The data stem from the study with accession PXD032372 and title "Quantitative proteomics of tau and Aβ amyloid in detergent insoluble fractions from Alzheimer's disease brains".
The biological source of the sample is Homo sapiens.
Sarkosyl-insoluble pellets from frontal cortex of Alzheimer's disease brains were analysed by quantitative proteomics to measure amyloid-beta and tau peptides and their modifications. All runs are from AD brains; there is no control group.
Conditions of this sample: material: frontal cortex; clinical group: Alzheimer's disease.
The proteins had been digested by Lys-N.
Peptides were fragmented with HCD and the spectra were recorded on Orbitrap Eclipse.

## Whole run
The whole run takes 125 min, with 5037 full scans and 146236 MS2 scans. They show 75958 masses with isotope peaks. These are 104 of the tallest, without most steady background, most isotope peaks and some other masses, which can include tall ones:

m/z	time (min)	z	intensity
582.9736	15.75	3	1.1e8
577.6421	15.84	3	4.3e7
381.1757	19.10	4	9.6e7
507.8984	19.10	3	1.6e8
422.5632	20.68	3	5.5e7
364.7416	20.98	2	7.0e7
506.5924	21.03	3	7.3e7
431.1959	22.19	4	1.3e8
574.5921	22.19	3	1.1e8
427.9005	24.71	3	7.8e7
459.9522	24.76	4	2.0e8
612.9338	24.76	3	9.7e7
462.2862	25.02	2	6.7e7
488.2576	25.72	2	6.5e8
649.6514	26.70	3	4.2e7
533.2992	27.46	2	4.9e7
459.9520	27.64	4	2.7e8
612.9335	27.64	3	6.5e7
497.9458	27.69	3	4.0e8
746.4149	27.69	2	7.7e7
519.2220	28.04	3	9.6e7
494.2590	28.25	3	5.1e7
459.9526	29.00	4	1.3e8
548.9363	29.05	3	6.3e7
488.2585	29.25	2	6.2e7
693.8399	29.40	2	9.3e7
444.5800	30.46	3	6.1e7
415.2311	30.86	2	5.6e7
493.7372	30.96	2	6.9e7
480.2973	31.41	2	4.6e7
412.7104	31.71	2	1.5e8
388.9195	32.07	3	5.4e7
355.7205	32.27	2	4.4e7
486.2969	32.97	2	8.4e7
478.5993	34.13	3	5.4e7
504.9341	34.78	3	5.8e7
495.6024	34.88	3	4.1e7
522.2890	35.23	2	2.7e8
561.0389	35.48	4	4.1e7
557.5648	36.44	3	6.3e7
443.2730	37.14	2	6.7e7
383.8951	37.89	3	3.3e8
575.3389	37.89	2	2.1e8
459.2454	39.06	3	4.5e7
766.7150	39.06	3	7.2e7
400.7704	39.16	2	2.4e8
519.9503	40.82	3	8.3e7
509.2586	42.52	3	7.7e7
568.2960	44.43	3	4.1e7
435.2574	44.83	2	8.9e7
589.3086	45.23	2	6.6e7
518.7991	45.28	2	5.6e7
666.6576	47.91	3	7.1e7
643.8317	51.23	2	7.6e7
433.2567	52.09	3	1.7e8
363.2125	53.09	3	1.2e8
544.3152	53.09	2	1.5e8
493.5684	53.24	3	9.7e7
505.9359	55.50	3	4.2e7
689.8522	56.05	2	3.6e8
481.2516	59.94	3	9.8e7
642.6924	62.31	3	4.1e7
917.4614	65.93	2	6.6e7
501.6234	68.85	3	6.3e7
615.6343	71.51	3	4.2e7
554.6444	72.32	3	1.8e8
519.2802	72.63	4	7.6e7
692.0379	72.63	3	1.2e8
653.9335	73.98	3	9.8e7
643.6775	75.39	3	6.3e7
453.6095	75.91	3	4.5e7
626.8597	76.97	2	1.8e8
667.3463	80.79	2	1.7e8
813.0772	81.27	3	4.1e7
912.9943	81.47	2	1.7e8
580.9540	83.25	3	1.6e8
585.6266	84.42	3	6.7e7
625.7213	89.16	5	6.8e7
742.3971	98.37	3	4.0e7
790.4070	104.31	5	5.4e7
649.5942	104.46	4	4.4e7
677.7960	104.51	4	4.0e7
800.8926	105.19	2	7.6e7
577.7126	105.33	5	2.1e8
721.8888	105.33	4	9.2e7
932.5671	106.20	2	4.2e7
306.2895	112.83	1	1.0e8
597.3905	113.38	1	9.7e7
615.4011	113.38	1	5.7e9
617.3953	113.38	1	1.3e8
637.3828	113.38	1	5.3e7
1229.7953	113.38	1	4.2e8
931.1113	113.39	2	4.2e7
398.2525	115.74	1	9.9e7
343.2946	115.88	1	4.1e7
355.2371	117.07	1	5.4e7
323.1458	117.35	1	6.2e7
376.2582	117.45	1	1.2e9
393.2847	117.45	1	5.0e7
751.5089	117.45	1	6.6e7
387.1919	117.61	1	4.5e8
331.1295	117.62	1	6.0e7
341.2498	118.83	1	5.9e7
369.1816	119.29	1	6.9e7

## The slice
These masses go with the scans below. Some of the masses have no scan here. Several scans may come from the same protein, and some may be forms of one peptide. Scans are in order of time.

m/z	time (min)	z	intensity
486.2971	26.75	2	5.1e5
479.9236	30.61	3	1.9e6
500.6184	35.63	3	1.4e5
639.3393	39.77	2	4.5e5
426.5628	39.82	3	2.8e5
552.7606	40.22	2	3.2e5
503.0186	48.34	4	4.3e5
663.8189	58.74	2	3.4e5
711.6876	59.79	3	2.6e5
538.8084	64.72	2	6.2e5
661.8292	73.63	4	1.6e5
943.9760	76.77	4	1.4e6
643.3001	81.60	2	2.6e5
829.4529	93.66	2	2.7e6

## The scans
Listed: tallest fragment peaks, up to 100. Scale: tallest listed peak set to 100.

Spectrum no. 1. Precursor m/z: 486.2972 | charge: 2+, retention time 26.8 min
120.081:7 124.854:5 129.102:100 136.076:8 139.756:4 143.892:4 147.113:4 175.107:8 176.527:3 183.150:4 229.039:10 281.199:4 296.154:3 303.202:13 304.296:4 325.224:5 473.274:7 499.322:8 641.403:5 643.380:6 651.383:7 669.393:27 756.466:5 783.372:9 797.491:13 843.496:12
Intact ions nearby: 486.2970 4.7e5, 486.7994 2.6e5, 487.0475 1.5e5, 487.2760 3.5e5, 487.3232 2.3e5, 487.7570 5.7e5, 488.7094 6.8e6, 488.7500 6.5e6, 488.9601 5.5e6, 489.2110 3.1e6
Annotated peaks: 175.11 y2 | 303.20 y3 | 499.32 y5 | 643.38 y7 | 756.47 y8 | 843.50 y9 | 473.27 b5 | 669.39 b7 | 797.49 b8 | 651.38 b7-H2O | 641.40 a7 | 325.22 int(PVK)
Proposed peptide: KSIGSPVKVG
Confidence in the match: 99%
Other possibilities: n/a
Source protein: Protein disulfide-isomerase TMX3 (TMX3, Q96JJ7)

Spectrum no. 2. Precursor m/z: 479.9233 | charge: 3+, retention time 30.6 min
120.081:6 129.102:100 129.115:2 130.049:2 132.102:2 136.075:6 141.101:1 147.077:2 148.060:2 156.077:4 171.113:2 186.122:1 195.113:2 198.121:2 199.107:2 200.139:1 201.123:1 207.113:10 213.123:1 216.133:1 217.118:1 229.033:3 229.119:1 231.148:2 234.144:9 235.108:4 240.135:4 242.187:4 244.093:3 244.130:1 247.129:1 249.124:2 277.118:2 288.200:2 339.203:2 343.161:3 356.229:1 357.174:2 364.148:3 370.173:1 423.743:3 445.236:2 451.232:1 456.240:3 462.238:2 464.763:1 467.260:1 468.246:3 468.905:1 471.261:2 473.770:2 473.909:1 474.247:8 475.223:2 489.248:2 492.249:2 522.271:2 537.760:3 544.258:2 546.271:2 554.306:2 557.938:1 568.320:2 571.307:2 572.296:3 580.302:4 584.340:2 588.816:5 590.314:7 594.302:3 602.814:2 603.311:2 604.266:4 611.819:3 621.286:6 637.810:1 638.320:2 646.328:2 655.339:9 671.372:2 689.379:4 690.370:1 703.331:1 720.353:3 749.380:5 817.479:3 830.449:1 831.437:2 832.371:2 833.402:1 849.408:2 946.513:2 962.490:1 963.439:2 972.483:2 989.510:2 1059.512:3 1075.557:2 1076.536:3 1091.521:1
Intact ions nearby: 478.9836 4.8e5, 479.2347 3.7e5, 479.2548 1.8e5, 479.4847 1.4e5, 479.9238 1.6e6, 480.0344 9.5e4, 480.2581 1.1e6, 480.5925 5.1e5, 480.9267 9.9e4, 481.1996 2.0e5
Annotated peaks: 234.14 y2 | 590.31 y5 | 689.38 y6 | 817.48 y7 | 946.51 y8 | 473.77 y8^2+ | 1075.56 y9 | 611.82 y10^2+ | 655.34 y11^2+ | 216.13 b2 | 492.25 b4 | 621.29 b5 | 749.38 b6 | 489.25 b8^2+ | 1091.52 b9 | 546.27 b9^2+ | 602.81 b10^2+ | 217.12 y2-NH3 | 572.30 y5-H2O | 671.37 y6-H2O | 464.76 y8-H2O^2+ | 603.31 y10-NH3^2+ | 646.33 y11-H2O^2+ | 198.12 b2-H2O | 199.11 b2-NH3 | 475.22 b4-NH3 | 604.27 b5-NH3 | 830.45 b7-H2O | 831.44 b7-NH3 | 537.76 b9-NH3^2+ | 594.30 b10-NH3^2+ | 474.25 parent-NH3^3+ | 343.16 int(VEN) | 356.23 int(NLK) | 357.17 int(ENL) | 364.15 int(SFE) | 120.08 imm F
Proposed peptide: KSFEEKVENLKS
Confidence in the match: 99%
Other possibilities: n/a
Source protein: Tumor protein D52 (TPD52, P55327)

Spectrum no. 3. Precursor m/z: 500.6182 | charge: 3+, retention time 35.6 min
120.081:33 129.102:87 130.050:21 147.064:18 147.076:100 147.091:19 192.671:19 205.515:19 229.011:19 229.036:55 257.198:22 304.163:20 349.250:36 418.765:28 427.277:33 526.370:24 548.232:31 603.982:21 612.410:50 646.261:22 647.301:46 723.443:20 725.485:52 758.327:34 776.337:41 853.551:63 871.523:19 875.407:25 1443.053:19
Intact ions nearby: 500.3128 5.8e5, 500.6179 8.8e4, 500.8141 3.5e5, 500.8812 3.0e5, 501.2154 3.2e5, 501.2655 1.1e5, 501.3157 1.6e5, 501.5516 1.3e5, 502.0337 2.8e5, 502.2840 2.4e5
Annotated peaks: 304.16 y2 | 548.23 y4 | 647.30 y5 | 776.34 y6 | 875.41 y7 | 257.20 b2 | 129.10 b2^2+ | 526.37 b5 | 853.55 b8 | 427.28 b8^2+ | 130.05 y1-H2O | 758.33 y6-H2O | 418.77 b8-NH3^2+
Proposed peptide: KKGVIVVEVEDRE
Confidence in the match: 99%
Other possibilities: n/a
Source protein: Translational activator of cytochrome c oxidase 1 (TACO1, Q9BSH4)

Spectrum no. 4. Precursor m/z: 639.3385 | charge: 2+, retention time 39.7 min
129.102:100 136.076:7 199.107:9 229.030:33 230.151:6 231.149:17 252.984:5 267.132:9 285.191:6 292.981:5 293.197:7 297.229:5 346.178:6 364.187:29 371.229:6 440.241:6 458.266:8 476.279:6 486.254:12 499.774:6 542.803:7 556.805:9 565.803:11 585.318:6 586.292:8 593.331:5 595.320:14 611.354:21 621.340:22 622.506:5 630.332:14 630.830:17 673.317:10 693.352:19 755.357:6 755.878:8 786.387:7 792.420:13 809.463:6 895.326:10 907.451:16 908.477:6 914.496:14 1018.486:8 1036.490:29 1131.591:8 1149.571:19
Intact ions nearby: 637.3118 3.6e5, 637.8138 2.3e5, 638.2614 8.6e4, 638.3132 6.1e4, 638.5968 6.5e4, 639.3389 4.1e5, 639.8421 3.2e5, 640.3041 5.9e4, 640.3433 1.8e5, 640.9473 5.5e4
Annotated peaks: 267.13 y2 | 364.19 y3 | 693.35 y6 | 792.42 y7 | 907.45 y8 | 1036.49 y9 | 1149.57 y10 | 371.23 b3 | 486.25 b4 | 585.32 b5 | 914.50 b8 | 556.81 b10^2+ | 346.18 y3-H2O | 1018.49 y9-H2O | 809.46 b7-H2O | 630.33 parent-H2O^2+ | 630.83 parent-NH3^2+
Proposed peptide: KLEDVKNSPTF
Confidence in the match: 99%
Other possibilities: n/a
Source protein: Tumor protein D52 (TPD52, P55327)

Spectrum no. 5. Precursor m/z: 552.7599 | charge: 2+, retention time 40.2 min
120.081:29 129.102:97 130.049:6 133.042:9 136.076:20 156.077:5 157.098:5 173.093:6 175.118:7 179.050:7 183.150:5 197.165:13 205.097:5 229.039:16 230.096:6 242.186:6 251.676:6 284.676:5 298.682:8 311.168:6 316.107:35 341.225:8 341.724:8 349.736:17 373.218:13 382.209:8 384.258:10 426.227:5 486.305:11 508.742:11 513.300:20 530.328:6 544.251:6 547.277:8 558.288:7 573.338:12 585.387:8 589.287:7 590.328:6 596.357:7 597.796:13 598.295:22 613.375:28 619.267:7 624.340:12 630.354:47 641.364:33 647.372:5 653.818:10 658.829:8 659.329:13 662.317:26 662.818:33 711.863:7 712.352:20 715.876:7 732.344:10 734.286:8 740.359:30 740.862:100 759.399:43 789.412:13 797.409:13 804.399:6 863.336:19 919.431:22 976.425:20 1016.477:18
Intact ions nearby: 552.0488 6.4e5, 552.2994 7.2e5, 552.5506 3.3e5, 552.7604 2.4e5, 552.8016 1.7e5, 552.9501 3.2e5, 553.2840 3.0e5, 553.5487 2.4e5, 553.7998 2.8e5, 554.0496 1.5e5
Annotated peaks: 179.05 y1 | 316.11 y2 | 619.27 y5 | 734.29 y6 | 863.34 y7 | 976.43 y8 | 242.19 b2 | 789.41 b7 | 544.25 parent-NH3^2+ | 120.08 imm F | 133.04 imm C(cam)
Proposed peptide: KIEDFGVHC[Carbamidomethyl]
Confidence in the match: 90%
Other possibilities: n/a
Source protein: COP9 signalosome complex subunit 5 (COPS5, Q92905)
Likely co-fragmented peptide: KAALEQPC[Carbamidomethyl]EGSLTRP (3+), giving 373.22 y3 | 384.26 b4 | 486.31 y4 | 513.30 b5 | 573.34 y5 | 630.35 y6 | 641.36 b6 | 759.40 y7 | 919.43 y8

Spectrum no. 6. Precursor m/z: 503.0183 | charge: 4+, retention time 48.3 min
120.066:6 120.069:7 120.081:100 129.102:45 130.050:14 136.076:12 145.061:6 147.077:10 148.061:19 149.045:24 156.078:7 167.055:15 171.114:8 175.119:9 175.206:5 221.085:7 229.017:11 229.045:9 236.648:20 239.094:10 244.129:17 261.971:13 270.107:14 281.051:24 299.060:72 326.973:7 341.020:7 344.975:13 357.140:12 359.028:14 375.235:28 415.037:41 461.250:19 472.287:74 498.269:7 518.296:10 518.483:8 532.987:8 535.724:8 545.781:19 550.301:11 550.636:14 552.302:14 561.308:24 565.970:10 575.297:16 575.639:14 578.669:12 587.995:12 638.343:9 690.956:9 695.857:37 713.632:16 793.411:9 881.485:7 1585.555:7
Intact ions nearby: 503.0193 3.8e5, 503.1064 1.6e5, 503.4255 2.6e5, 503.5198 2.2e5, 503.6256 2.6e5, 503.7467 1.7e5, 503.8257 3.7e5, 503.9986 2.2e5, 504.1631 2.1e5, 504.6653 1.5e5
Annotated peaks: 175.12 y1 | 375.24 y3 | 472.29 y4 | 236.65 y4^2+ | 461.25 b7^2+ | 561.31 b9^2+ | 638.34 b11^2+ | 695.86 b12^2+ | 552.30 b9-H2O^2+ | 270.11 int(PGD) | 357.14 int(SPGD) | 120.08 imm F
Proposed peptide: KIEREHQISPGDFPSLR
Confidence in the match: 90%
Other possibilities: n/a
Source protein: EH domain-containing protein 1 (EHD1, Q9H4M9)

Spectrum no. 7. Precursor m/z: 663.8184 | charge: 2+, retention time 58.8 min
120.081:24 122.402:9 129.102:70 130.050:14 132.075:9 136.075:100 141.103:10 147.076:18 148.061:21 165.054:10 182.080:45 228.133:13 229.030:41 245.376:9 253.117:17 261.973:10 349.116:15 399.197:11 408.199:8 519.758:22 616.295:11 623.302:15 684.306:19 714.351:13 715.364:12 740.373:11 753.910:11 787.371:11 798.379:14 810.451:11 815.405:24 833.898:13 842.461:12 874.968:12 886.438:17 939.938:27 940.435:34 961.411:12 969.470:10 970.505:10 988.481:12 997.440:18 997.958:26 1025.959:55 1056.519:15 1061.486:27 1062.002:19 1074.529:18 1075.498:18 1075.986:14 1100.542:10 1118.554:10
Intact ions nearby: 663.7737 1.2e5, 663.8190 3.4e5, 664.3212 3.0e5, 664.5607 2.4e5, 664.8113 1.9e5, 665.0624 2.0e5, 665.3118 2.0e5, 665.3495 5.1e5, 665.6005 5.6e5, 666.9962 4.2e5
Annotated peaks: 182.08 y1 | 253.12 y2 | 714.35 b6 | 815.41 b7 | 408.20 b7^2+ | 886.44 b8 | 1074.53 b10 | 798.38 b7-NH3 | 399.20 b7-H2O^2+ | 969.47 b9-H2O | 1056.52 b10-H2O | 136.08 imm Y
Proposed peptide: KGWQDVTATSAY
Confidence in the match: 90%
Other possibilities: n/a
Source protein: Tumor protein D52 (TPD52, P55327)

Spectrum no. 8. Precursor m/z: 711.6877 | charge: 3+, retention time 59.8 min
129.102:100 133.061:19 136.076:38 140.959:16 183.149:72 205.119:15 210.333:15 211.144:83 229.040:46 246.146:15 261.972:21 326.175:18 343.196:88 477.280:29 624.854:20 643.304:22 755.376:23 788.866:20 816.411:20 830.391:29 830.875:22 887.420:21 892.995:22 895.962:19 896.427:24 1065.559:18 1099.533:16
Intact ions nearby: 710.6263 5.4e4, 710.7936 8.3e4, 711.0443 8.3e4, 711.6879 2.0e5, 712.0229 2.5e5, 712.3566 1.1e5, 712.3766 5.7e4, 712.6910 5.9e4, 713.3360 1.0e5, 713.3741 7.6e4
Annotated peaks: 133.06 y1 | 246.15 y2 | 343.20 y3 | 477.28 b4 | 643.30 b12^2+ | 788.87 b14^2+ | 830.39 b15-H2O^2+ | 830.88 b15-NH3^2+ | 887.42 b16-NH3^2+ | 136.08 imm Y
Proposed peptide: KGYKPPDEGPSEYQTIPLN
Confidence in the match: 90%
Other possibilities: n/a
Source protein: COP9 signalosome complex subunit 5 (COPS5, Q92905)

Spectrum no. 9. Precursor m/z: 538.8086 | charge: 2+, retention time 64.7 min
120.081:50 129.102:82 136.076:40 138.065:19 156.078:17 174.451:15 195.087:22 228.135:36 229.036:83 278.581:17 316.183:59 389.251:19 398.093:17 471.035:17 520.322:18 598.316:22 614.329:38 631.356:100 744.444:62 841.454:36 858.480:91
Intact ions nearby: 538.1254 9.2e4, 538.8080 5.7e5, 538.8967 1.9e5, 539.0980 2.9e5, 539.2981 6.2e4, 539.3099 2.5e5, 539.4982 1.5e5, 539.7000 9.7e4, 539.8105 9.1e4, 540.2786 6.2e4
Annotated peaks: 389.25 b3 | 631.36 b5 | 316.18 b5^2+ | 744.44 b6 | 858.48 b7 | 614.33 b5-NH3 | 841.45 b7-NH3 | 228.14 int(IN) | 120.08 imm F
Proposed peptide: KLFNQINIS
Confidence in the match: 98%
Other possibilities: n/a
Source protein: COP9 signalosome complex subunit 5 (COPS5, Q92905)

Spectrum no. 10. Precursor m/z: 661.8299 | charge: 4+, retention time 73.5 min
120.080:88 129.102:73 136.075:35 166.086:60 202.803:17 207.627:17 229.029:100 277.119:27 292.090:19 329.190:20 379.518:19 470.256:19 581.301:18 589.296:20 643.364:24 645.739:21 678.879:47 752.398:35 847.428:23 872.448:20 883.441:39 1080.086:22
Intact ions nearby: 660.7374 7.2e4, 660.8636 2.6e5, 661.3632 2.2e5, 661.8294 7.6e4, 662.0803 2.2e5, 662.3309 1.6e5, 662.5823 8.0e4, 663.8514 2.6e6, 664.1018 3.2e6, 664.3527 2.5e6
Annotated peaks: 166.09 y1 | 643.36 b11^2+ | 678.88 b12^2+ | 752.40 b13^2+ | 883.44 b15^2+ | 589.30 b15^3+ | 277.12 y2-H2O | 329.19 int(RAT) | 120.08 imm F
Proposed peptide: KRPQRATSNVFAM[Oxidation]FDQSQIQEF
Confidence in the match: 60%
Other possibilities: something unlisted, 40%
Source protein: Myosin regulatory light chain 12A (MYL12A, P19105) (or a close relative), if the peptide is right

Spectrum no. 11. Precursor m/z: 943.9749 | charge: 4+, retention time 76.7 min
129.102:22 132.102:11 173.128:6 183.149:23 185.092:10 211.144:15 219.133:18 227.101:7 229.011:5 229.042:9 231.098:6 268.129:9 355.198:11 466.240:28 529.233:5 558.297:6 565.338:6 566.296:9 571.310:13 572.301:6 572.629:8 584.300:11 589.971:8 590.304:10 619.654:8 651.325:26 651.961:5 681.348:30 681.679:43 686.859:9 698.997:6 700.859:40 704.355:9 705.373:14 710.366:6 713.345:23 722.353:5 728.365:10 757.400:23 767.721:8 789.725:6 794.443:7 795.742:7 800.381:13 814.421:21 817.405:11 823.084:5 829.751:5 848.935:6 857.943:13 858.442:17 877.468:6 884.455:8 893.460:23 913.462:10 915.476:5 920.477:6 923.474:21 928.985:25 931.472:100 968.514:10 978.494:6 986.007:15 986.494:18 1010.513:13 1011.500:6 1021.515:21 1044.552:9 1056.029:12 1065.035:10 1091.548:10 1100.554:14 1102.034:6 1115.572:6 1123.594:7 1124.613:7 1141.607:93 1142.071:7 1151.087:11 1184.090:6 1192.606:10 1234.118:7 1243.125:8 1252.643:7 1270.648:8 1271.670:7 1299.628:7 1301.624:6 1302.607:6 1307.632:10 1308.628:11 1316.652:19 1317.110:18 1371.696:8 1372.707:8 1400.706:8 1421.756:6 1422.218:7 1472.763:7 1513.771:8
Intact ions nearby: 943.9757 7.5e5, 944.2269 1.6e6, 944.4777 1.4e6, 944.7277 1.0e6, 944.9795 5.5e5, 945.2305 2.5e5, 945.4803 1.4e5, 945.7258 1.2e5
Annotated peaks: 132.10 y1 | 219.13 y2 | 705.37 y6 | 931.47 y8 | 466.24 y8^2+ | 1044.55 y9 | 1141.61 y10 | 571.31 y10^2+ | 1270.65 y11 | 1371.70 y12 | 1472.76 y13 | 968.51 b11 | 1115.57 b12 | 558.30 b12^2+ | 1301.62 b14 | 651.33 b14^2+ | 1400.71 b15 | 700.86 b15^2+ | 757.40 b16^2+ | 814.42 b17^2+ | 857.94 b18^2+ | 572.30 b18^3+ | 893.46 b19^2+ | 928.99 b20^2+ | 619.65 b20^3+ | 986.01 b21^2+ | 1021.52 b22^2+ | 681.35 b22^3+ | 1065.04 b23^2+ | 710.37 b23^3+ | 1100.55 b24^2+ | 1151.09 b25^2+ | 767.72 b25^3+ | 1316.65 b28^2+ | 817.41 y7-NH3 | 913.46 y8-H2O | 1123.59 y10-H2O | 1252.64 y11-H2O | 728.37 y13-NH3^2+ | 211.14 b2-NH3 | 848.94 b18-H2O^2+ | 884.46 b19-H2O^2+ | 920.48 b20-NH3^2+ | 1056.03 b23-H2O^2+ | 1091.55 b24-H2O^2+ | 1142.07 b25-H2O^2+ | 1192.61 b26-H2O^2+ | 1243.13 b27-H2O^2+ | 1307.63 b28-H2O^2+ | 227.10 int(EP) | 231.10 int(TE) | 355.20 int(PEK) | 565.34 int(PLPEK) | 584.30 int(PEKTQ) | 713.35 int(PEKTQE) | 681.68 b22^3+ M+1 | 858.44 b18^2+ M+1 | 1372.71 y12 M+1
Proposed peptide: KVGGTKPAGGDFGEVLNSAANASATTTEPLPEKTQESL
Confidence in the match: 99%
Other possibilities: n/a
Source protein: Tumor protein D52 (TPD52, P55327)

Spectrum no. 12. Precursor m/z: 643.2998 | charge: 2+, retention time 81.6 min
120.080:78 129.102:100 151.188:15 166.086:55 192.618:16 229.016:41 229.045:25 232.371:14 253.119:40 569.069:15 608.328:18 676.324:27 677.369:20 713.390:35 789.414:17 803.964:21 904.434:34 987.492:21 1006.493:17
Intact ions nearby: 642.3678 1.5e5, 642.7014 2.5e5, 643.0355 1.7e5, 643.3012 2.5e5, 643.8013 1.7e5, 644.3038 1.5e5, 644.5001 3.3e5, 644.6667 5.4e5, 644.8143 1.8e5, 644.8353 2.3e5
Annotated peaks: 166.09 y1 | 253.12 y2 | 676.32 b6 | 789.41 b7 | 904.43 b8 | 120.08 imm F
Proposed peptide: KGFVEDLDESF
Confidence in the match: 99%
Other possibilities: n/a
Source protein: Protein disulfide-isomerase TMX3 (TMX3, Q96JJ7)

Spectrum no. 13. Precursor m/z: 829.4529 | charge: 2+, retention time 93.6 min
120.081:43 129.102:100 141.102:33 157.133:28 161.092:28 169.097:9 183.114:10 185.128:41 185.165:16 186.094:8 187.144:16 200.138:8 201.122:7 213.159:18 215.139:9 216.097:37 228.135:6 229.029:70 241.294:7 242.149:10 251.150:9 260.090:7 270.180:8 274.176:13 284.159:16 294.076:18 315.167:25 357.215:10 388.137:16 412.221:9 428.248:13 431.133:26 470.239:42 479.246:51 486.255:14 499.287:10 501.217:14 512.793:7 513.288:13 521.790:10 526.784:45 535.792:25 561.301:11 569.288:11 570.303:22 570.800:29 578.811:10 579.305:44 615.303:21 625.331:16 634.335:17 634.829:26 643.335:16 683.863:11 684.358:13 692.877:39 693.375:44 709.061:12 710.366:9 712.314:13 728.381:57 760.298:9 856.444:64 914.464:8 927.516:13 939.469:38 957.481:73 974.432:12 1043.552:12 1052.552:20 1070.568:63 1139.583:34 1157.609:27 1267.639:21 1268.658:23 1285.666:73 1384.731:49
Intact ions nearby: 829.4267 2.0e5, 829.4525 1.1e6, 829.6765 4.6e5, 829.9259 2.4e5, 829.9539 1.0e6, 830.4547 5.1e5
Annotated peaks: 161.09 y2 | 274.18 y3 | 357.22 b3 | 486.26 b4 | 615.30 b5 | 728.38 b6 | 856.44 b7 | 957.48 b8 | 479.25 b8^2+ | 1070.57 b9 | 535.79 b9^2+ | 1157.61 b10 | 579.31 b10^2+ | 1285.67 b11 | 643.34 b11^2+ | 1384.73 b12 | 692.88 b12^2+ | 710.37 b6-H2O | 939.47 b8-H2O | 470.24 b8-H2O^2+ | 1052.55 b9-H2O | 526.78 b9-H2O^2+ | 1139.58 b10-H2O | 570.30 b10-H2O^2+ | 570.80 b10-NH3^2+ | 1267.64 b11-H2O | 1268.66 b11-NH3 | 634.34 b11-H2O^2+ | 634.83 b11-NH3^2+ | 683.86 b12-H2O^2+ | 684.36 b12-NH3^2+ | 157.13 int(LA-CO) | 183.11 int(LS-H2O) | 185.13 int(LA) | 185.17 int(VL-CO) | 187.14 int(TL-CO) | 200.14 int(QV-CO) | 201.12 int(LS) | 213.16 int(VL) | 215.14 int(TL) | 216.10 int(SQ) | 228.14 int(QV) | 242.15 int(IQ) | 315.17 int(SQV) | 388.14 int(EEE) | 428.25 int(LSQV) | 501.22 int(EEEI) | 693.38 b12^2+ M+1
Proposed peptide: KVEEEIQTLSQVLAA
Confidence in the match: 99%
Other possibilities: n/a
Source protein: Tumor protein D52 (TPD52, P55327)

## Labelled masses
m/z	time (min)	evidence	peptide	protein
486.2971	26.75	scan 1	KSIGSPVKVG	TMX3
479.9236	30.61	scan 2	KSFEEKVENLKS	TPD52
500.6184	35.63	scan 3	KKGVIVVEVEDRE	TACO1
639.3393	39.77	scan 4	KLEDVKNSPTF	TPD52
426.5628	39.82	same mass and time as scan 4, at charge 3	KLEDVKNSPTF	TPD52
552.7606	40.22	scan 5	KIEDFGVHC[Carbamidomethyl]	COPS5
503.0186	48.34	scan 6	KIEREHQISPGDFPSLR	EHD1
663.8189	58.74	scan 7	KGWQDVTATSAY	TPD52
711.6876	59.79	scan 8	KGYKPPDEGPSEYQTIPLN	COPS5
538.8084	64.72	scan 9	KLFNQINIS	COPS5
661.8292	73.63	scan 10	KRPQRATSNVFAM[Oxidation]FDQSQIQEF (uncertain)	MYL12A (or a close relative), if the peptide is right
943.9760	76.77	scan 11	KVGGTKPAGGDFGEVLNSAANASATTTEPLPEKTQESL	TPD52
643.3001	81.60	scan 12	KGFVEDLDESF	TMX3
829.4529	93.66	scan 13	KVEEEIQTLSQVLAA	TPD52

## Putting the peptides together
- Scans 1 and 12: 2 peptides of Protein disulfide-isomerase TMX3 (TMX3, Q96JJ7). These scans cover residues 25-35 and 71-80 of its 454 residues.
- Scans 2, 4, 7, 11 and 13: 5 peptides of Tumor protein D52 (TPD52, P55327). These scans cover residues 85-99, 125-136 and 164-224 of its 224 residues.
- Scans 5, 8 and 9: 3 peptides of COP9 signalosome complex subunit 5 (COPS5, Q92905). These scans cover residues 191-218 and 326-334 of its 334 residues.